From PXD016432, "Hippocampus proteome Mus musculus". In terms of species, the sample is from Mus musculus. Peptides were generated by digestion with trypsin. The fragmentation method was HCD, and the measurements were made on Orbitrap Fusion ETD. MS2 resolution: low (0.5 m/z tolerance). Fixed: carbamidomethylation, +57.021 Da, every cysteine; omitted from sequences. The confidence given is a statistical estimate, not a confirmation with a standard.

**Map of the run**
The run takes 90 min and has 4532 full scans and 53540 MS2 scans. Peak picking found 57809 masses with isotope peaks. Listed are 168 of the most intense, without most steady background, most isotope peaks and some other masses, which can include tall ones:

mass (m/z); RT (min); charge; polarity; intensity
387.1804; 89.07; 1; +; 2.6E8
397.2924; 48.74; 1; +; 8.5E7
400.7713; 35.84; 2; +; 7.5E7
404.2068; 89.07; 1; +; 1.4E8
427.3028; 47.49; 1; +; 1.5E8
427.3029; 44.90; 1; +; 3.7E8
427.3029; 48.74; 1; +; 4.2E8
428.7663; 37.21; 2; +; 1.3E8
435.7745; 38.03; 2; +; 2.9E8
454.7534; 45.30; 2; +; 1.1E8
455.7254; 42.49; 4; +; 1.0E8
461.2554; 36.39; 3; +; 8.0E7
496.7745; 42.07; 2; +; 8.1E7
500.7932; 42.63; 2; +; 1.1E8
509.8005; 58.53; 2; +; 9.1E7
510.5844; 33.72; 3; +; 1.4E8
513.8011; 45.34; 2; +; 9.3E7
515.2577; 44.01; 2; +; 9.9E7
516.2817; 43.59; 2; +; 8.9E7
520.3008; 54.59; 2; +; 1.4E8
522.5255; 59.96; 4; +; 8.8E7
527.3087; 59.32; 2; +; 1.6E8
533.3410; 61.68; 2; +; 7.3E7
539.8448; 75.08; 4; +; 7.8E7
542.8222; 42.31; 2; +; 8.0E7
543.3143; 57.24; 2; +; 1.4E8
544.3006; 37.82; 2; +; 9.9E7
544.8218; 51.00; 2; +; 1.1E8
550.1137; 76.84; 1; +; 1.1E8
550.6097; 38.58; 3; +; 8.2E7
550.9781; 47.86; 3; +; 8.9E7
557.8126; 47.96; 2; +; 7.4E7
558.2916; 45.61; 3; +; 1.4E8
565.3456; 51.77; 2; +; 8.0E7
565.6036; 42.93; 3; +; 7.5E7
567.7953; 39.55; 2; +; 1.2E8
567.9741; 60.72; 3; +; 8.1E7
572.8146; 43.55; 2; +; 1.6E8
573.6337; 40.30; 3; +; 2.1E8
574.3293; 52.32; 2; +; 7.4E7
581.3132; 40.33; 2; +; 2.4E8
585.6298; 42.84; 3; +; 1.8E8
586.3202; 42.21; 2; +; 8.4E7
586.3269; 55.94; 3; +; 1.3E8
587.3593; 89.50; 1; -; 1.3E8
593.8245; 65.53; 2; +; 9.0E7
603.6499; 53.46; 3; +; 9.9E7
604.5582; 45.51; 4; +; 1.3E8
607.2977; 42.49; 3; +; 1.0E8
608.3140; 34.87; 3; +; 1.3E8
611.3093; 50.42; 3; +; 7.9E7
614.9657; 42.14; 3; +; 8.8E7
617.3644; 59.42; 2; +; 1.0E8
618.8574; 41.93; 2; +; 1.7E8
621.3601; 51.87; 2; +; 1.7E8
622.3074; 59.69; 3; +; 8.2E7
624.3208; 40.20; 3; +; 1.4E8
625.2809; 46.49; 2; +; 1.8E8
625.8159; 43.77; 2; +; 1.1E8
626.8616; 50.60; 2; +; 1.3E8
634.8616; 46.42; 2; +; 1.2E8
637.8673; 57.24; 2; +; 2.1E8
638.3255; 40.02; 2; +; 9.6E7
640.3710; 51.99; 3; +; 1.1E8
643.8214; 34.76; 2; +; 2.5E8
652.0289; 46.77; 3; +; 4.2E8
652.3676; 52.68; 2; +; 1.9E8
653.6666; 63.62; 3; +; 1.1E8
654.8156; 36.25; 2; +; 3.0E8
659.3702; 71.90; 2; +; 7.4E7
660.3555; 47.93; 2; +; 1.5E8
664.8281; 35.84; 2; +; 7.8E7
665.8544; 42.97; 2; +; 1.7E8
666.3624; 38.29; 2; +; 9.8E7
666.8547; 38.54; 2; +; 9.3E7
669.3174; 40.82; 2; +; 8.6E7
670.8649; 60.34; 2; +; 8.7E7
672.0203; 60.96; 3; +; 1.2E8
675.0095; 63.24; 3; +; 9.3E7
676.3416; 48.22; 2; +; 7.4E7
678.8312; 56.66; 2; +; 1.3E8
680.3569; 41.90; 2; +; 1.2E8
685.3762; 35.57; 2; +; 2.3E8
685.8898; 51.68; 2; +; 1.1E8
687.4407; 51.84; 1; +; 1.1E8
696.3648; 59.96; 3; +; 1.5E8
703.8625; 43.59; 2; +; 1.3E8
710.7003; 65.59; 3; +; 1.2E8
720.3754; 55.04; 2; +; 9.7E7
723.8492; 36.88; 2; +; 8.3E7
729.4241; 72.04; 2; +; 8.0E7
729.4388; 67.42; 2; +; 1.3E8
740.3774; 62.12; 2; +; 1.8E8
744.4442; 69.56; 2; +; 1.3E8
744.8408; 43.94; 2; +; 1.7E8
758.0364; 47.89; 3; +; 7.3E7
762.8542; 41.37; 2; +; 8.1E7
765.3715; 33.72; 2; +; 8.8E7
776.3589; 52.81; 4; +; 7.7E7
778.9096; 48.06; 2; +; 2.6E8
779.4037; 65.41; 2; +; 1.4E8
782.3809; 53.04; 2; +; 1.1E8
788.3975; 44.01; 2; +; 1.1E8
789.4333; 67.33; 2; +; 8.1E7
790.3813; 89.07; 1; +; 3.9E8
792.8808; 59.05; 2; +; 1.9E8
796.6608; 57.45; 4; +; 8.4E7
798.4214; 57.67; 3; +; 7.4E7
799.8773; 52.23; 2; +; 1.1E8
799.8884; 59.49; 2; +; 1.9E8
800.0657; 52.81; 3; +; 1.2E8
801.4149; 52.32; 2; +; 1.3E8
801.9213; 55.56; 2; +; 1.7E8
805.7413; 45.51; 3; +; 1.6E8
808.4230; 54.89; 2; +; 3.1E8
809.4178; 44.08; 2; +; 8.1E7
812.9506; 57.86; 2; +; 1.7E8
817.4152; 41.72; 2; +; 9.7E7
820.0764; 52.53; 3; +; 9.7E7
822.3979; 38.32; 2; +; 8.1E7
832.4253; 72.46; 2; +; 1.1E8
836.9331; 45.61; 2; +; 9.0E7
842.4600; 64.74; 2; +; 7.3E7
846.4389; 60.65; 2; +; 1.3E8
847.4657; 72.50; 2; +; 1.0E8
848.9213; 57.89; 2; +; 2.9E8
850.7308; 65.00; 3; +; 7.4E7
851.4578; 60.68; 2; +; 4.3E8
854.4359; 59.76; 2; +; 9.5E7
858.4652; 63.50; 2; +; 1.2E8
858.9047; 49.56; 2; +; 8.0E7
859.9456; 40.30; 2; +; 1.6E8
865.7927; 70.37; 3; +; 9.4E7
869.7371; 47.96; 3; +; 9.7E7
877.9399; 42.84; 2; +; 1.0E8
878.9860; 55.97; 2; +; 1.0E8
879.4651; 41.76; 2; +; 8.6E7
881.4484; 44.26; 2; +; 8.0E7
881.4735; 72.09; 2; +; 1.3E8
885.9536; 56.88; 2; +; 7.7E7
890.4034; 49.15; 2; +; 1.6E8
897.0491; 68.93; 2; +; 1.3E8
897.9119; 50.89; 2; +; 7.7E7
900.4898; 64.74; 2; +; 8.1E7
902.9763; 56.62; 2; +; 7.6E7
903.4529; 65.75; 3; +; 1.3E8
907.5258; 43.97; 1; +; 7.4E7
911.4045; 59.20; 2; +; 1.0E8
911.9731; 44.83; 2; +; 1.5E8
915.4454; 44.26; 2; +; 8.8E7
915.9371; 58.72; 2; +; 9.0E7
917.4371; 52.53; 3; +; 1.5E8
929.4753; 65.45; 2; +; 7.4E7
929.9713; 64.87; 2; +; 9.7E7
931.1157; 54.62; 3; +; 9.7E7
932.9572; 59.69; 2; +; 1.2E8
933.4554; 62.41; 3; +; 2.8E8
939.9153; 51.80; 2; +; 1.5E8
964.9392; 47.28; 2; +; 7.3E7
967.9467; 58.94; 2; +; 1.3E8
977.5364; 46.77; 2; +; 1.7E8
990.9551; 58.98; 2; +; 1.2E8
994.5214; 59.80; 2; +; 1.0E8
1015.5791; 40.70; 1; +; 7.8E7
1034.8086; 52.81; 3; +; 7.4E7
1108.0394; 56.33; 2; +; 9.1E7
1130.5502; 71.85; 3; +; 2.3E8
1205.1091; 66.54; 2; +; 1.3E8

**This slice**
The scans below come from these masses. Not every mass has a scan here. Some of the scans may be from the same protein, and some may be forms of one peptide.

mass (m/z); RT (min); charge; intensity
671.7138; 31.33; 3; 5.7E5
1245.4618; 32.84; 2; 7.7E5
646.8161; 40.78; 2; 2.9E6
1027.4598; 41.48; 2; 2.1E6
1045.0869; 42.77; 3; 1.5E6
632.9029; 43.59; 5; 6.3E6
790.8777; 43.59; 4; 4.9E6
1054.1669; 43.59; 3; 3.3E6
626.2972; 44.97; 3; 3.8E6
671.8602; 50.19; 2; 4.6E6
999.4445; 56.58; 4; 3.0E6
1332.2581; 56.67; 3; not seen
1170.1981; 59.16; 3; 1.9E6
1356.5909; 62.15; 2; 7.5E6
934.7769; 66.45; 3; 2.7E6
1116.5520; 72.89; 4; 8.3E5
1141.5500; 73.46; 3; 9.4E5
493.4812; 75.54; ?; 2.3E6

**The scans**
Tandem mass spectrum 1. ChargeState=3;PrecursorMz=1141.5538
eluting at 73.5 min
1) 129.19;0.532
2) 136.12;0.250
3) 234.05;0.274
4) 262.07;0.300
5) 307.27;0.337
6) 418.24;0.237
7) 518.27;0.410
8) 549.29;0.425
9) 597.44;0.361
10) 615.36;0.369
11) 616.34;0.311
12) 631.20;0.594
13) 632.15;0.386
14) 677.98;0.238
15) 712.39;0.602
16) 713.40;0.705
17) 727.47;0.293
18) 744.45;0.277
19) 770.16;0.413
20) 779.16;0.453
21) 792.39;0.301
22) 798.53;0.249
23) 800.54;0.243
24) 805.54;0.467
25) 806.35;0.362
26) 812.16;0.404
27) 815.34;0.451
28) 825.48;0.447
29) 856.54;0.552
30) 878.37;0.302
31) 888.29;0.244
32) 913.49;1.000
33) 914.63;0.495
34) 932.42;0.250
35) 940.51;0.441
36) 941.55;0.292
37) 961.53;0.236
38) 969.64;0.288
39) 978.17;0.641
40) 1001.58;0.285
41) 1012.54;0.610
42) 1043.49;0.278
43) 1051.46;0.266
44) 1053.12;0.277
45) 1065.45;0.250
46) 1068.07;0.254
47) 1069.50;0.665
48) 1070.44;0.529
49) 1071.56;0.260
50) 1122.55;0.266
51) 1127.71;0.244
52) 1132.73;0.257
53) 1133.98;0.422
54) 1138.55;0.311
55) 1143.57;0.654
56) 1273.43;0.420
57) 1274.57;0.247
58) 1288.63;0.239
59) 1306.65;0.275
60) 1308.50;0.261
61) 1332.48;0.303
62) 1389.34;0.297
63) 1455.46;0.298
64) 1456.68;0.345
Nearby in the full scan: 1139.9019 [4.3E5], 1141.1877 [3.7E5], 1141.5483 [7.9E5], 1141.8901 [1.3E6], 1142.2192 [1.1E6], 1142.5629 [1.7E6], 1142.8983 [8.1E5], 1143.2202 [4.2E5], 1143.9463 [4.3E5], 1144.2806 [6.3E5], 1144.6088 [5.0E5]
Leading candidate: AIKLEQEFGEYFTAIVQGDTLEDIYNQCK
How sure: 0.90
Other candidates: none in contention
Fragment ions: 307.27 (y2); 549.29 (y4); 712.39 (y5); 825.48 (y6); 940.51 (y7); 1069.50 (y8); 792.39 (y13++); 779.16 (b13++); 129.19 (y1-H2O); 418.24 (y3-NH3); 1051.46 (y8-H2O); 1127.71 (b10-H2O); 136.12 (imm(Y)); 1070.44 (y8 isotope)

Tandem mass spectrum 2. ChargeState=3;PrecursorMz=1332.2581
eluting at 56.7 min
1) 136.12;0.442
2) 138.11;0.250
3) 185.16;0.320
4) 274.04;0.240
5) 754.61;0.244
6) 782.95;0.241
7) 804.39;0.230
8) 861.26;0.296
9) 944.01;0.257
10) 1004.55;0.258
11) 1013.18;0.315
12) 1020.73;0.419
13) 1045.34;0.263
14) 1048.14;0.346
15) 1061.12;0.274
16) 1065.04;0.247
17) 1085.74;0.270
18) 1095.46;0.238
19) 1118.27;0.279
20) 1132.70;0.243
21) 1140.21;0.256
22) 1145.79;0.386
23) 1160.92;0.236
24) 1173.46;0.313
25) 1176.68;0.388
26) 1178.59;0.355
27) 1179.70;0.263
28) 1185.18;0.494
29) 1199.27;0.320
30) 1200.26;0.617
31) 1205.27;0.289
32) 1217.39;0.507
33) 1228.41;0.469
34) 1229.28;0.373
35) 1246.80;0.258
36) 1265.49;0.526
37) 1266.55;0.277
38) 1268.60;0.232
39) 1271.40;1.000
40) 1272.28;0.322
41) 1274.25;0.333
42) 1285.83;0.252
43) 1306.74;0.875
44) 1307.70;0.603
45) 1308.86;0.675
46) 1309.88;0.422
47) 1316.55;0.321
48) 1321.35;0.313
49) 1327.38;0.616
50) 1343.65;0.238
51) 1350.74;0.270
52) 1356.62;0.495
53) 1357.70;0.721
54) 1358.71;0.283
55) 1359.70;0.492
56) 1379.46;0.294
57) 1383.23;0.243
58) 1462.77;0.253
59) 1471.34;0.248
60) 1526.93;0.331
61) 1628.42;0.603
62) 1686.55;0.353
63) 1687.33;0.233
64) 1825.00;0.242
Leading candidate: ALYDYDGQEQDELSFKAGDELTKLGEEDEQGWCR
How sure: 0.60
Other candidates: none in contention
Fragment ions: 1265.49 (y10); 804.39 (y13++); 861.26 (y14++); 1228.41 (y21++); 1085.74 (y28+++); 1178.59 (y30+++); 185.16 (b2); 1140.21 (b30+++); 1274.25 (b33+++); 1356.62 (b24-H2O++); 1308.86 (y33+++ or b23++); 136.12 (imm(Y)); 1266.55 (y10 isotope)

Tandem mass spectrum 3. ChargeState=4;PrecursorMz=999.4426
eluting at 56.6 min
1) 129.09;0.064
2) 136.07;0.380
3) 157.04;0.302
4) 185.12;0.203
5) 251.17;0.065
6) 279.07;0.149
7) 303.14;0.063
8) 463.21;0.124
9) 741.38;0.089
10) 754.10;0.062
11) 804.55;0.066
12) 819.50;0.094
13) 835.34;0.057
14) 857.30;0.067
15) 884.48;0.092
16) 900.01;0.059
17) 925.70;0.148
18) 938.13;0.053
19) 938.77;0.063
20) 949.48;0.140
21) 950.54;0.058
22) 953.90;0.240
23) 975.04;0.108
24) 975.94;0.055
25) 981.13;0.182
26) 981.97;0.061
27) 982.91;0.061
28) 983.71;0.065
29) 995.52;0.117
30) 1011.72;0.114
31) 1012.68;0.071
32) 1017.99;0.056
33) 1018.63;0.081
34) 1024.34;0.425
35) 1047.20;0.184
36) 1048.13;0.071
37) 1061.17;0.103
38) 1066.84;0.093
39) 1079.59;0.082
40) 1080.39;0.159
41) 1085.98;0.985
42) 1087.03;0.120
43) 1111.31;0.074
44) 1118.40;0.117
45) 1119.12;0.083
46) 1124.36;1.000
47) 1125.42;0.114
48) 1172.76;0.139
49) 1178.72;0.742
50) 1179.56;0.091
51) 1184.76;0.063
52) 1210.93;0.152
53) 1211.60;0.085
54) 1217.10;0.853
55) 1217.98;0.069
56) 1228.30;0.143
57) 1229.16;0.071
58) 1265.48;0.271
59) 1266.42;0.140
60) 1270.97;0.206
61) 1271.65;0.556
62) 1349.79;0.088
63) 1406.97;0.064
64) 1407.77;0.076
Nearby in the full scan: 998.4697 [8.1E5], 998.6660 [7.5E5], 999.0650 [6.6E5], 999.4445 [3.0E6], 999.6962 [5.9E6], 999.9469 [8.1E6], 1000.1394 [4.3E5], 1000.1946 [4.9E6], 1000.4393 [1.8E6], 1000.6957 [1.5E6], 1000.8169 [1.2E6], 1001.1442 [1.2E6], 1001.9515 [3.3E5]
Leading candidate: ALYDYDGQEQDELSFKAGDELTKLGEEDEQGWCR
How sure: 0.99
Other candidates: none in contention
Fragment ions: 835.34 (y6); 1079.59 (y8); 1265.48 (y10); 754.10 (y12++); 804.55 (y13++); 925.70 (y15++); 982.91 (y16++); 1011.72 (y17++); 1047.20 (y18++); 1111.31 (y19++); 1184.76 (y20++); 1228.30 (y21++); 900.01 (y23+++); 1406.97 (y24++); 938.13 (y24+++); 981.13 (y25+++); 1066.84 (y27+++); 1085.98 (y28+++); 1270.97 (y32+++); 185.12 (b2); 463.21 (b4); 741.38 (b6); 157.04 (a2 or y1-H2O); 136.07 (imm(Y)); 1266.42 (y10 isotope)

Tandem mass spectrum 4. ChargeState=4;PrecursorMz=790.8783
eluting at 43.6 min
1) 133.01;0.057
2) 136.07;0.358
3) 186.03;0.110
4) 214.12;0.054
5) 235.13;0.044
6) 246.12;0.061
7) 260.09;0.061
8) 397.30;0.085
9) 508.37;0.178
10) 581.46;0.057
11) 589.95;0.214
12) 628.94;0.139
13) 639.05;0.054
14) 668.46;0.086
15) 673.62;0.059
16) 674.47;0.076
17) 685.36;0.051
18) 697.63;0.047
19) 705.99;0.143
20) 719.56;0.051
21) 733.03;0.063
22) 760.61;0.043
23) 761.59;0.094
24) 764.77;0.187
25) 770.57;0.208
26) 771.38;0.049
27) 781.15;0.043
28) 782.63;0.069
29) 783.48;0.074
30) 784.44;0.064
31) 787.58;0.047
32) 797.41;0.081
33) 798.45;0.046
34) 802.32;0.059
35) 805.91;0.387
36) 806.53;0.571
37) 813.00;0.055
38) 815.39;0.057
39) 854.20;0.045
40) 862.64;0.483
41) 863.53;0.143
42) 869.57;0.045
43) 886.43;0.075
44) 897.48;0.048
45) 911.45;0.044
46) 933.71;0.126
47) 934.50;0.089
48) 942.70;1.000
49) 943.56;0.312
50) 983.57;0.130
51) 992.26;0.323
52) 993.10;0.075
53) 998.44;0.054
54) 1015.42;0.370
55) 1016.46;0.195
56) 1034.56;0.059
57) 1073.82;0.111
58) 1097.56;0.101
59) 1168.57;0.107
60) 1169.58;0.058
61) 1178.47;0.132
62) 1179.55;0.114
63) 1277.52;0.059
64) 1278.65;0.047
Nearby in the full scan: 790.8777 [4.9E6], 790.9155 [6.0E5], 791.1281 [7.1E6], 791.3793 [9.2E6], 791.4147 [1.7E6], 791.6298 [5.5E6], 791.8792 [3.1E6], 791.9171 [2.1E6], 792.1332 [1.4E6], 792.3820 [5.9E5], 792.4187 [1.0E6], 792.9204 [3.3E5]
Leading candidate: NVDKNDEAEYVCIAENKAGEQDASIHLK
How sure: 0.99
Other candidates: none in contention
Fragment ions: 260.09 (y2); 397.30 (y3); 668.46 (y6); 783.48 (y7); 911.45 (y8); 1097.56 (y10); 1168.57 (y11); 705.99 (y13++); 770.57 (y14++); 805.91 (y15++); 862.64 (y16++); 942.70 (y17++); 628.94 (y17+++); 992.26 (y18++); 1073.82 (y19++); 214.12 (b2); 815.39 (b7); 886.43 (b8); 1015.42 (b9); 508.37 (b9++); 1178.47 (b10); 589.95 (b10++); 1277.52 (b11); 761.59 (y14-H2O++); 933.71 (y17-H2O++); 998.44 (b9-NH3); 802.32 (b14-H2O++); 186.03 (a2); 136.07 (imm(Y)); 1016.46 (b9 isotope); 1169.58 (y11 isotope); 1179.55 (b10 isotope)

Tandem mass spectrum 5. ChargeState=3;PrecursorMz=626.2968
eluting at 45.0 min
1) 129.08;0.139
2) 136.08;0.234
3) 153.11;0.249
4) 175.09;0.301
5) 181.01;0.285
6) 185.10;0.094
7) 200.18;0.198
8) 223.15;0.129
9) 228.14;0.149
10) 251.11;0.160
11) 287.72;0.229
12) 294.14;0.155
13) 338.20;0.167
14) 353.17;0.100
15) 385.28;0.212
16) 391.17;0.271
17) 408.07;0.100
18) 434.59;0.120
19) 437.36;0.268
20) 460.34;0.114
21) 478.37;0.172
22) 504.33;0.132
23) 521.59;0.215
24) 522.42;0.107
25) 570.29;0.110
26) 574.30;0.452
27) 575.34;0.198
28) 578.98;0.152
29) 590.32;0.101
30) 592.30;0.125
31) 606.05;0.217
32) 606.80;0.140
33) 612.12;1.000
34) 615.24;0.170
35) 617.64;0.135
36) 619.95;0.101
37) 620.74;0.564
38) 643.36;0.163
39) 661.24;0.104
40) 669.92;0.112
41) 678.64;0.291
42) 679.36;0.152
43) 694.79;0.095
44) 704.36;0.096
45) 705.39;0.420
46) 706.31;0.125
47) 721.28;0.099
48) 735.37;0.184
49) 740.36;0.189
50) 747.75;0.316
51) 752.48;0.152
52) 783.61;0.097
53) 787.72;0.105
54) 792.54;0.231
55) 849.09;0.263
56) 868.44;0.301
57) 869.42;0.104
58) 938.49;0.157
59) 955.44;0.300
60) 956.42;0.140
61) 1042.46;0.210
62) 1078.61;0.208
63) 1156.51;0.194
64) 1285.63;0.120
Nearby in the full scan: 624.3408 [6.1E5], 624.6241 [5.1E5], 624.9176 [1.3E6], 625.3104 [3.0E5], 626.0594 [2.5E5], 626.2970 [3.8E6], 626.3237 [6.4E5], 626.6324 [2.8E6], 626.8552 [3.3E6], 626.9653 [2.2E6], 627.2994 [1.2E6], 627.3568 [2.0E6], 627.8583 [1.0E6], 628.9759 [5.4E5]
Leading candidate: [Carbamyl]-HLNLAENSSYMHVYR
How sure: 0.85
Other candidates: none in contention
Fragment ions: 175.09 (y1); 338.20 (y2); 437.36 (y3); 574.30 (y4); 705.39 (y5); 353.17 (y5++); 868.44 (y6); 955.44 (y7); 478.37 (y7++); 1042.46 (y8); 521.59 (y8++); 1156.51 (y9); 578.98 (y9++); 1285.63 (y10); 735.37 (y12++); 792.54 (y13++); 849.09 (y14++); 181.01 (b1); 294.14 (b2); 408.07 (b3); 592.30 (b5); 669.92 (y11-H2O++); 391.17 (b3-NH3); 704.36 (b6-NH3); 153.11 (a1); 287.72 (y4++ or b5-H2O++); 643.36 (y10++ or b11-H2O++); 721.28 (b6 or b12++); 136.08 (imm(Y)); 575.34 (y4 isotope); 706.31 (y5 isotope); 869.42 (y6 isotope); 956.42 (y7 isotope)

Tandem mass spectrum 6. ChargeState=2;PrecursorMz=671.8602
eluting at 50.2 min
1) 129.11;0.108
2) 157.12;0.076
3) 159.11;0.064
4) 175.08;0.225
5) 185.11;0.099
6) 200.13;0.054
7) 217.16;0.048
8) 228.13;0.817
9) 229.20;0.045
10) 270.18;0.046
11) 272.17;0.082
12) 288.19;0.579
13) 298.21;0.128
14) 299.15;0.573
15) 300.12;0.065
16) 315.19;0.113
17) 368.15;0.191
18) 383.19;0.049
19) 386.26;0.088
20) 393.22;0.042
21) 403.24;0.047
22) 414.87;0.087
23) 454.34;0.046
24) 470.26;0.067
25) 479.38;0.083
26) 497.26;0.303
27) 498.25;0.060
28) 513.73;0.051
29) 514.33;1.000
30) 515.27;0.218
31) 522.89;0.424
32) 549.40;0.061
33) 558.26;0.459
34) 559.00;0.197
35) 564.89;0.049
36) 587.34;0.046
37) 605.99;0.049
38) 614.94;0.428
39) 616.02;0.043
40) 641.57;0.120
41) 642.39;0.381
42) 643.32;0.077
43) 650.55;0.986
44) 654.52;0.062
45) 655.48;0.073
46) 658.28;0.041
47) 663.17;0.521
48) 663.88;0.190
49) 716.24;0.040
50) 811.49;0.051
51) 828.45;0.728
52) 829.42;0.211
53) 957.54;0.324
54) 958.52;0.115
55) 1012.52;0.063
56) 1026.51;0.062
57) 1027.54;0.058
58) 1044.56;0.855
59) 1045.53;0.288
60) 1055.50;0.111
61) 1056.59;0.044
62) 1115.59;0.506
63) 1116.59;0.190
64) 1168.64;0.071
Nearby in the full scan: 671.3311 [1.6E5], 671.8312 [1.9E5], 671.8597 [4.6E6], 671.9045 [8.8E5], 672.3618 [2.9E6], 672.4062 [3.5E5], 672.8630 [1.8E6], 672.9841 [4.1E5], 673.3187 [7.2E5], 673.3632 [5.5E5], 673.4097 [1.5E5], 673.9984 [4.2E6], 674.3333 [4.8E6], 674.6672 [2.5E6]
Leading candidate: [Carbamyl]-ALASEWKPEIR
How sure: 0.90
Other candidates: none in contention
Fragment ions: 175.08 (y1); 288.19 (y2); 514.33 (y4); 642.39 (y5); 828.45 (y6); 414.87 (y6++); 957.54 (y7); 479.38 (y7++); 1044.56 (y8); 522.89 (y8++); 1115.59 (y9); 558.26 (y9++); 614.94 (y10++); 228.13 (b2); 299.15 (b3); 386.26 (b4); 515.27 (b5); 829.42 (b7); 1055.50 (b9); 1168.64 (b10); 157.12 (y1-H2O); 270.18 (y2-H2O); 470.26 (y7-H2O++); 1026.51 (y8-H2O); 513.73 (y8-H2O++); 368.15 (b4-H2O); 200.13 (a2); 497.26 (b5-H2O or y4-NH3); 663.17 (precursor-H2O++); 159.11 (imm(W)); 643.32 (y5 isotope); 958.52 (y7 isotope); 1045.53 (y8 isotope); 1056.59 (b9 isotope); 1116.59 (y9 isotope)

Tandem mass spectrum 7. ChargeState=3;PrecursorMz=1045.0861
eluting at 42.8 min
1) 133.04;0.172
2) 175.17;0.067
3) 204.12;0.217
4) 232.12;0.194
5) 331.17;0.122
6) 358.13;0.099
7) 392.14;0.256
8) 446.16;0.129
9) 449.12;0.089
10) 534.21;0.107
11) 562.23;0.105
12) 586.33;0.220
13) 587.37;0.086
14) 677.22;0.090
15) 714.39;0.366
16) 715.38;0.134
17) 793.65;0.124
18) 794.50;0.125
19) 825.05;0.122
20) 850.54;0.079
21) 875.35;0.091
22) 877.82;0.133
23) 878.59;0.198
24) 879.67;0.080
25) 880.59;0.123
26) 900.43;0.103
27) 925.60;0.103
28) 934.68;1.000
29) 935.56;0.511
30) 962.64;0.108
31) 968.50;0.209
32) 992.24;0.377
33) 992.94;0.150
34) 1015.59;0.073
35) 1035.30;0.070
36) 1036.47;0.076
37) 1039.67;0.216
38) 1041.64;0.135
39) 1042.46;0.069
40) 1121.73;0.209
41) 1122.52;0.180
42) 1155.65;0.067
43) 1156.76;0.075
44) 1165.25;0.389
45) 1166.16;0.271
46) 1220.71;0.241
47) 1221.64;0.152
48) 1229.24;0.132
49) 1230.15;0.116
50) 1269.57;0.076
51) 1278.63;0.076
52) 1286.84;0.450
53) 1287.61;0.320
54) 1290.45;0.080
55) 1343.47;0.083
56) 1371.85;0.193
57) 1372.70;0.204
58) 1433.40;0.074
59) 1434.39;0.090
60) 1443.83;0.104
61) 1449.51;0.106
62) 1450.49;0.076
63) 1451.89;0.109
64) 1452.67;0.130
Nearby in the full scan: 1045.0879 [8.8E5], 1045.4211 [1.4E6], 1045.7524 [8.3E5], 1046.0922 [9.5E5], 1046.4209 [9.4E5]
Leading candidate: CACGLDQSCVDPALHCNCDADQPQWR
How sure: 0.99
Other candidates: none in contention
Fragment ions: 175.17 (y1); 586.33 (y4); 714.39 (y5); 900.43 (y7); 1015.59 (y8); 1449.51 (y11); 850.54 (y13++); 934.68 (y15++); 992.24 (y16++); 1041.64 (y17++); 1121.73 (y18++); 1165.25 (y19++); 1229.24 (y20++); 1286.84 (y21++); 1343.47 (y22++); 1371.85 (y23++); 1451.89 (y24++); 232.12 (b2); 392.14 (b3); 449.12 (b4); 562.23 (b5); 677.22 (b6); 1434.39 (b13); 925.60 (y15-H2O++); 875.35 (b8-NH3); 1035.30 (b9-NH3); 133.04 (a1); 204.12 (a2); 534.21 (a5); 587.37 (y4 isotope); 715.38 (y5 isotope); 1450.49 (y11 isotope)

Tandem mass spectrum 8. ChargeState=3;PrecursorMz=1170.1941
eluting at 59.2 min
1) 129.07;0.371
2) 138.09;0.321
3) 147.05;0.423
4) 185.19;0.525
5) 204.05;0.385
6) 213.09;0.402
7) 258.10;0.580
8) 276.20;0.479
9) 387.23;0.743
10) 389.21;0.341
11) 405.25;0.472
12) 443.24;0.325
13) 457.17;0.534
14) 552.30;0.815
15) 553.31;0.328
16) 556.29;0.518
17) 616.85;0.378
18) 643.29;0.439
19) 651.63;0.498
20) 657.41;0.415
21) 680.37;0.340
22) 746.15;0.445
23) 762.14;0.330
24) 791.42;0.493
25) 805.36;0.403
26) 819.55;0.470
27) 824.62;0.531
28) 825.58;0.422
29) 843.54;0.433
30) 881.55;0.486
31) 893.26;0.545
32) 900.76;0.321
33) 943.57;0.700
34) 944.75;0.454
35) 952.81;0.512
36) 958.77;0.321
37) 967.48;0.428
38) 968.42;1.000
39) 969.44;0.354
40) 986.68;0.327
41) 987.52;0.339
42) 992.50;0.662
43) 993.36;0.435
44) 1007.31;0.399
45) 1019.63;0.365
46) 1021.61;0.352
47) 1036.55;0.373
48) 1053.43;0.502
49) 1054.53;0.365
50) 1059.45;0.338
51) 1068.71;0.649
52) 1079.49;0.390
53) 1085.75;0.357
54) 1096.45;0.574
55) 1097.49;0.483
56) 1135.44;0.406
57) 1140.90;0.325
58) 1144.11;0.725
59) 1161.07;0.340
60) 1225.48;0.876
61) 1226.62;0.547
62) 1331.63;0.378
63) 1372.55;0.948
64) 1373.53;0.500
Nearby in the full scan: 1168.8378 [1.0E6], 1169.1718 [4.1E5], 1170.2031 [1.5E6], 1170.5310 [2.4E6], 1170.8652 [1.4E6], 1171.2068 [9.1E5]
Leading candidate: VLEDVGKTTPQYMEGMEQVFEQCQQFEEK as its M+1 isotope
How sure: 0.40
Other candidates: VLEDVGKTTPQYMEGMEQ[Deamidated]VFEQCQQFEEK [0.25]; VLEDVGKTTPQYMEGMEQVFEQ[Deamidated]CQQFEEK [0.10]; VLEDVGKTTPQYMEGMEQVFEQCQ[Deamidated]QFEEK [0.05]
Fragment ions under the best match: 147.05 (y1); 276.20 (y2); 405.25 (y3); 552.30 (y4); 680.37 (y5); 968.42 (y7); 1096.45 (y8); 1225.48 (y9); 1372.55 (y10); 958.77 (y15++); 213.09 (b2); 457.17 (b4); 556.29 (b5); 943.57 (b9); 1331.63 (b12); 1068.71 (b19++); 129.07 (y1-H2O); 185.19 (a2); 553.31 (y4 isotope); 944.75 (b9 isotope); 969.44 (y7 isotope); 1097.49 (y8 isotope); 1226.62 (y9 isotope); 1373.53 (y10 isotope)

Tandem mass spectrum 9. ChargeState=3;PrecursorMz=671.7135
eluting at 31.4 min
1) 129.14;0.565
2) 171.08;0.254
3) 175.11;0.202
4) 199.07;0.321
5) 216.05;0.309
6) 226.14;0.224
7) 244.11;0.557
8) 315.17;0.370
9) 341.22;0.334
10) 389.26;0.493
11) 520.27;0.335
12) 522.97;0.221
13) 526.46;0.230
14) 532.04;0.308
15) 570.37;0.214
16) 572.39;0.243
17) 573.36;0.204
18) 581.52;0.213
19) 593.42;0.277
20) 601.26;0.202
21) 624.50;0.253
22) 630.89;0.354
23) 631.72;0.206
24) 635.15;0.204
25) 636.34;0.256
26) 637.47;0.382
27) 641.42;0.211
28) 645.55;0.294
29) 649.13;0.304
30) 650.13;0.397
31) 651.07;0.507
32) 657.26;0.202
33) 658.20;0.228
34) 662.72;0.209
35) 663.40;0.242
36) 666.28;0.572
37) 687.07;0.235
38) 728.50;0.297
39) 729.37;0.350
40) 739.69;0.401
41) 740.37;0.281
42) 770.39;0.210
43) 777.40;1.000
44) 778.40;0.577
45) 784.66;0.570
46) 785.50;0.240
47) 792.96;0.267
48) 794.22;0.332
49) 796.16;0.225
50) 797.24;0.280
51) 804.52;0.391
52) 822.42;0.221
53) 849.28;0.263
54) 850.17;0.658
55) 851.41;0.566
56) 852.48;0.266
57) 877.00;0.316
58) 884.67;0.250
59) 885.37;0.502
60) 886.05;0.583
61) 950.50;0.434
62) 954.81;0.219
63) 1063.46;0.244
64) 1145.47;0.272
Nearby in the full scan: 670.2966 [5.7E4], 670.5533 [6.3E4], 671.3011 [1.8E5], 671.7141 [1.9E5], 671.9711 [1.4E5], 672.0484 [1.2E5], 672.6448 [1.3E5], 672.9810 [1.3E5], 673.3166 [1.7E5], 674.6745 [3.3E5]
Leading candidate: KAGLAEAPLVTGQPGPGHGKK
How sure: 0.90
Other candidates: none in contention
Fragment ions: 777.40 (y8); 389.26 (y8++); 1063.46 (y11); 532.04 (y11++); 822.42 (y17++); 570.37 (b6); 641.42 (b7); 950.50 (b10); 663.40 (y7-NH3); 129.14 (b3++ or y1-H2O); 526.46 (b11++ or y5); 687.07 (y14++ or b15-H2O++); 778.40 (y8 isotope)

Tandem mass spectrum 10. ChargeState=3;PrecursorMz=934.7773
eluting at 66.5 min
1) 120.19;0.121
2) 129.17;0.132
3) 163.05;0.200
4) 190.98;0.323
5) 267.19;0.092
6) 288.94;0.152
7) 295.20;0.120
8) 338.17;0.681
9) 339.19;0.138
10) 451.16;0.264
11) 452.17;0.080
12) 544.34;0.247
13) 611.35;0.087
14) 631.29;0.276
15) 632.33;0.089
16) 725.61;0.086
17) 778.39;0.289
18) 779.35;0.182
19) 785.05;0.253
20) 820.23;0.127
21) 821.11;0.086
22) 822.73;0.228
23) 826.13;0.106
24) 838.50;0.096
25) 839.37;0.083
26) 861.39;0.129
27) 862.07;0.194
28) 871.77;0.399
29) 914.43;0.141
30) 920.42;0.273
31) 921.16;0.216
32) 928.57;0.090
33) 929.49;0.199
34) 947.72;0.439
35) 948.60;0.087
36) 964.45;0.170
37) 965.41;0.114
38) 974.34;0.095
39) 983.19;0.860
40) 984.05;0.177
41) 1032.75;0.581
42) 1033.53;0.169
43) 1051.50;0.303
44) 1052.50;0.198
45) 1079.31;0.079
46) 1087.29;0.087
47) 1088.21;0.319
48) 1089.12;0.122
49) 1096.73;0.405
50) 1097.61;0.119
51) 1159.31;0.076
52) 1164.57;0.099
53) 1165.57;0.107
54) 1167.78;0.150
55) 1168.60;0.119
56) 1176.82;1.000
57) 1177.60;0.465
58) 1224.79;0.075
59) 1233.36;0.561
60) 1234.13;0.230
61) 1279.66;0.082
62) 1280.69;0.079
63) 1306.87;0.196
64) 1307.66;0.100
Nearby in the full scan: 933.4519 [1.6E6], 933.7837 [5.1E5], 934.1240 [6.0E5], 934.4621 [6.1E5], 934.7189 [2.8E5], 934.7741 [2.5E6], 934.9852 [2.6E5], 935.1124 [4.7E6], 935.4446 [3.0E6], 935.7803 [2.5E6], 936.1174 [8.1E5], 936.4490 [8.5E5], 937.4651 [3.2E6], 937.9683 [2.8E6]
Leading candidate: [Carbamyl]-FFLCQVAGDAKDKDISWFSPNGEK
How sure: 0.70
Other candidates: none in contention
Fragment ions: 544.34 (y5); 631.29 (y6); 778.39 (y7); 964.45 (y8); 1051.50 (y9); 1164.57 (y10); 1279.66 (y11); 826.13 (y14++); 861.39 (y15++); 947.72 (y17++); 983.19 (y18++); 1032.75 (y19++); 1096.73 (y20++); 1176.82 (y21++); 785.05 (y21+++); 1233.36 (y22++); 822.73 (y22+++); 1306.87 (y23++); 871.77 (y23+++); 190.98 (b1); 338.17 (b2); 451.16 (b3); 611.35 (b4); 838.50 (b6); 820.23 (b14++); 920.42 (b16++); 129.17 (y1-H2O); 163.05 (a1); 120.19 (imm(F)); 452.17 (b3 isotope); 632.33 (y6 isotope); 779.35 (y7 isotope); 965.41 (y8 isotope); 1052.50 (y9 isotope)

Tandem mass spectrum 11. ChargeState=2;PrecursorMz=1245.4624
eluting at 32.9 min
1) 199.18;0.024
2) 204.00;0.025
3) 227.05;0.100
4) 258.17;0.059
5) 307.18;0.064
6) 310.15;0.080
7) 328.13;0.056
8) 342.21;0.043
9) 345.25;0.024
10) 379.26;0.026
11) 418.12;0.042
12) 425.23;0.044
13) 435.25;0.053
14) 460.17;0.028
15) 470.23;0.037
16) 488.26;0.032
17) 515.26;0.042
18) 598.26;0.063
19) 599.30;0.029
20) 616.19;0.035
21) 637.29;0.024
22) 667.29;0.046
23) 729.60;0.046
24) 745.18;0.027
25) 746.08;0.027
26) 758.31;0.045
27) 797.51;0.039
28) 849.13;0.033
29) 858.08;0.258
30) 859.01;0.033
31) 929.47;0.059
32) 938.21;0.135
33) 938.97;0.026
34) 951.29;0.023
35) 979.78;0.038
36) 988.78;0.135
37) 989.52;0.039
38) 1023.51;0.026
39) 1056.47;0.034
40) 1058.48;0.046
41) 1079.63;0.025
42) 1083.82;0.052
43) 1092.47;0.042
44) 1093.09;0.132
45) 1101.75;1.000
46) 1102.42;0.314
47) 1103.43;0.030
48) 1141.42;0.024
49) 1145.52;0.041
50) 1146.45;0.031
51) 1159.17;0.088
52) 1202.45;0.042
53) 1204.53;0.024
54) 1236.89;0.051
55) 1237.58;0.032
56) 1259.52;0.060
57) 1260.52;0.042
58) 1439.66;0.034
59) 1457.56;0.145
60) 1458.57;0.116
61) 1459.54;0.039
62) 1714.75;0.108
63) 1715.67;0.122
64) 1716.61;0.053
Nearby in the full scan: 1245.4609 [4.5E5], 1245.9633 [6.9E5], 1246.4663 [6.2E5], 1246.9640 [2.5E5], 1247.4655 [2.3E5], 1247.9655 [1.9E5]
Leading candidate: [Acetyl]-MDPETCPCPTGGSCTCSDKCK
How sure: 0.99
Other candidates: none in contention
Fragment ions: 307.18 (y2); 435.25 (y3); 637.29 (y5); 1058.48 (y8); 1145.52 (y9); 1202.45 (y10); 1259.52 (y11); 1457.56 (y13); 1714.75 (y15); 858.08 (y15++); 938.21 (y16++); 988.78 (y17++); 1101.75 (y19++); 1159.17 (y20++); 515.26 (b4); 616.19 (b5); 1439.66 (y13-H2O); 598.26 (b5-H2O); 758.31 (b6-H2O); 1102.42 (a9); 599.30 (b5-H2O isotope); 1146.45 (y9 isotope); 1458.57 (y13 isotope); 1715.67 (y15 isotope)

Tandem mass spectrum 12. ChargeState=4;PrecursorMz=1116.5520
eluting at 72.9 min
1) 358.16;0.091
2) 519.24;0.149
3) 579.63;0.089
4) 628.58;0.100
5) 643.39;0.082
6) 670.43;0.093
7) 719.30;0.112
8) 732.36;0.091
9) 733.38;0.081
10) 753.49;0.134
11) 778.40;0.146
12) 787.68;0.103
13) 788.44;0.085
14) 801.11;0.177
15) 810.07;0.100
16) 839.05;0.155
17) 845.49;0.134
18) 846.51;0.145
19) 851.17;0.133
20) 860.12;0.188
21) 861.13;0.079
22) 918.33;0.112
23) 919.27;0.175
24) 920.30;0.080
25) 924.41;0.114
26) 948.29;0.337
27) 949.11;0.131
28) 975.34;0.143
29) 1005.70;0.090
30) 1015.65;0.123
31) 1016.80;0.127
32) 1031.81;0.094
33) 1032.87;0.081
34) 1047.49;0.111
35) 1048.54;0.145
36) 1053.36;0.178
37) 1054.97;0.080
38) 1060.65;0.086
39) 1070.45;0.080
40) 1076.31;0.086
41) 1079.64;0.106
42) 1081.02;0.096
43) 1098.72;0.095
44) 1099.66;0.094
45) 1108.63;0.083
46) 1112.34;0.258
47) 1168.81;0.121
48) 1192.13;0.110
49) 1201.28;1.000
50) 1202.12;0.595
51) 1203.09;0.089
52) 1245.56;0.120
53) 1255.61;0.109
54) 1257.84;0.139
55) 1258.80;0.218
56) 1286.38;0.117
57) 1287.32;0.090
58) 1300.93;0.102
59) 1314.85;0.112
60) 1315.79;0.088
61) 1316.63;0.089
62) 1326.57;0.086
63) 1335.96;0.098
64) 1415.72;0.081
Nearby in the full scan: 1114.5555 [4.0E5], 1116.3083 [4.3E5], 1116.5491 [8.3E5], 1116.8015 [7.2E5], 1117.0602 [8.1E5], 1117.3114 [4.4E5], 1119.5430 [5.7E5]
Leading candidate: HLEEPLSLQELDTSSGVLLPFFDPDTN[Deamidated]IVYLCGKGDSSIR
How sure: 0.60
Other candidates: HLEEPLSLQ[Deamidated]ELDTSSGVLLPFFDPDTNIVYLCGKGDSSIR [0.05]
Fragment ions under the best match: 1255.61 (y11); 628.58 (y11++); 948.29 (y17++); 1201.28 (y21++); 1314.85 (y23++); 719.30 (b6); 1047.49 (b9); 753.49 (b13++); 975.34 (b18++); 1031.81 (b19++); 1112.34 (precursor-H2O++++)

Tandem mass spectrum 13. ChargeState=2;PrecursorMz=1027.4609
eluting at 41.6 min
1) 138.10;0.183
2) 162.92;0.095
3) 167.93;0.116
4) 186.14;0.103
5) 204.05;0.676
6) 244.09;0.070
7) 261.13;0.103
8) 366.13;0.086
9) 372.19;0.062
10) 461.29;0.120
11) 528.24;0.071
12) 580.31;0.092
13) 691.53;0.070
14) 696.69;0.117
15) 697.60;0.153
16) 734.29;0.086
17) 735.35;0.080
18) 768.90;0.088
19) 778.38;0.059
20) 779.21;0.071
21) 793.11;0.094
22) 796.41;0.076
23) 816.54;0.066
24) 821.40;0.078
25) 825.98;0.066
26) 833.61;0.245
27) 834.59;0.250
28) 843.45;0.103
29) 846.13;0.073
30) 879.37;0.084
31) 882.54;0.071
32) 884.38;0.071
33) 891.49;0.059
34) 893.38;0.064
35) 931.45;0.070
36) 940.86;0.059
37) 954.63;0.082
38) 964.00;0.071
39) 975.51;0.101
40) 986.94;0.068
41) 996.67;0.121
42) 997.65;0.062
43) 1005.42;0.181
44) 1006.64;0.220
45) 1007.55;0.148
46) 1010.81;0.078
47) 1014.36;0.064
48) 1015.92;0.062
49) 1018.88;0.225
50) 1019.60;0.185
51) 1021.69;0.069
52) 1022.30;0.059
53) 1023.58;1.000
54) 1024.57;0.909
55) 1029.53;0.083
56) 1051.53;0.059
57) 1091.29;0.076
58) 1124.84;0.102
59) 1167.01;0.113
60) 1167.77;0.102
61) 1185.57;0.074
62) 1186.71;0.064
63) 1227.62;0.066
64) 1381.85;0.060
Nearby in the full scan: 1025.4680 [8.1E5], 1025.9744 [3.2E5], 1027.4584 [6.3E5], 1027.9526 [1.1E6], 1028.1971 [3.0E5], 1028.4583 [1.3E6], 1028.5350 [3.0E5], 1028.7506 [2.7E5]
Leading candidate: [Carbamyl]-NVDKNDEAEYVCIAENK
How sure: 0.35
Other candidates: none in contention
Fragment ions: 261.13 (y2); 461.29 (y4); 734.29 (y6); 833.61 (y7); 996.67 (y8); 954.63 (b16++); 244.09 (y2-NH3); 816.54 (y7-NH3); 768.90 (y13-H2O++); 1018.88 (precursor-H2O++); 997.65 (y8 isotope)

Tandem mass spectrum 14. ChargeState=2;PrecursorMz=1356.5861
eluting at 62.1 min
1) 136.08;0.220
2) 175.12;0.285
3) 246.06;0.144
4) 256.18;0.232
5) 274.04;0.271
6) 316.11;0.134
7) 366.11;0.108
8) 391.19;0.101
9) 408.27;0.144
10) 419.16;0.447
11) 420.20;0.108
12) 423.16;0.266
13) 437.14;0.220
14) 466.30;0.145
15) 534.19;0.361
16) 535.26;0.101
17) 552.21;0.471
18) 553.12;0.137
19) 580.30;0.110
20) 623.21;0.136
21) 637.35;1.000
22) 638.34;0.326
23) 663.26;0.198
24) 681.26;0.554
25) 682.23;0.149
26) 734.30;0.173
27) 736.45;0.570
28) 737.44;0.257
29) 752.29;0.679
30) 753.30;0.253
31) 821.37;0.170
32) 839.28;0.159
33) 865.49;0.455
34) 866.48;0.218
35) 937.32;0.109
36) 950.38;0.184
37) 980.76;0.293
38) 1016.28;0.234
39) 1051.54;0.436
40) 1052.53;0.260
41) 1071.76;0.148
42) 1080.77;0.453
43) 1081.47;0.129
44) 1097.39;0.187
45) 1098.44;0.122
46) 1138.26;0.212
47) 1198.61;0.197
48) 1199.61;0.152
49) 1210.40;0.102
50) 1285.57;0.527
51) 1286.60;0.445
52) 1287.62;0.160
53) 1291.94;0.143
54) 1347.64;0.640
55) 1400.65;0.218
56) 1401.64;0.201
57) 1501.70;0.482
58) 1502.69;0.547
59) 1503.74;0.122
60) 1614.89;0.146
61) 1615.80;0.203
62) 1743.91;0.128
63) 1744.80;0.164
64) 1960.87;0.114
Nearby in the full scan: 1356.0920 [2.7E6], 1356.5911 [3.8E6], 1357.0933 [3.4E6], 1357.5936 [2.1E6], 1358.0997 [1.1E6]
Leading candidate: no confident match

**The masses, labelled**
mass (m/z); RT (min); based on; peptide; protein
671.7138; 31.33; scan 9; KAGLAEAPLVTGQPGPGHGKK; Pip5k1c
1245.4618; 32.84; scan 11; [Acetyl]-MDPETCPCPTGGSCTCSDKCK; Mt3
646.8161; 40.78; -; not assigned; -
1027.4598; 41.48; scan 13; [Carbamyl]-NVDKNDEAEYVCIAENK (only a guess); Ncam1, if the peptide is right
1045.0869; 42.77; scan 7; CACGLDQSCVDPALHCNCDADQPQWR; Cntnap1
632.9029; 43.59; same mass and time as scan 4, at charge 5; NVDKNDEAEYVCIAENKAGEQDASIHLK; Ncam1
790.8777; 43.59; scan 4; NVDKNDEAEYVCIAENKAGEQDASIHLK; Ncam1
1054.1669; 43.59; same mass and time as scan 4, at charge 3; NVDKNDEAEYVCIAENKAGEQDASIHLK; Ncam1
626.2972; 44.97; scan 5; [Carbamyl]-HLNLAENSSYMHVYR; Pacsin1
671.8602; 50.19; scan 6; [Carbamyl]-ALASEWKPEIR; Ncam1
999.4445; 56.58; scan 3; ALYDYDGQEQDELSFKAGDELTKLGEEDEQGWCR; Pacsin1
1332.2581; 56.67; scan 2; ALYDYDGQEQDELSFKAGDELTKLGEEDEQGWCR (uncertain); Pacsin1, if the peptide is right
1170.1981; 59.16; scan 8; VLEDVGKTTPQYMEGMEQVFEQCQQFEEK as its M+1 isotope (only a guess); Pacsin1, if the peptide is right
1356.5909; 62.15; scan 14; not assigned; -
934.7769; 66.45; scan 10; [Carbamyl]-FFLCQVAGDAKDKDISWFSPNGEK (uncertain); Ncam1, if the peptide is right
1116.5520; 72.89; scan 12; HLEEPLSLQELDTSSGVLLPFFDPDTN[Deamidated]IVYLCGKGDSSIR (uncertain); Coro1a, if the peptide is right
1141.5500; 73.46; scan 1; AIKLEQEFGEYFTAIVQGDTLEDIYNQCK; Dlg2
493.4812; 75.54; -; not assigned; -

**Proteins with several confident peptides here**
- Scans 3 and 5: 2 peptides of Protein kinase C and casein kinase substrate in neurons protein 1 (Pacsin1, Q61644). These scans cover residues 252-266 and 389-422 of its 441 residues. Scans 2 and 8 may belong here too.
- Scans 4 and 6: 2 peptides of Neural cell adhesion molecule 1 (Ncam1, P13595). These scans cover residues 277-304 and 641-651 of its 1115 residues. Scans 10 and 13 may belong here too.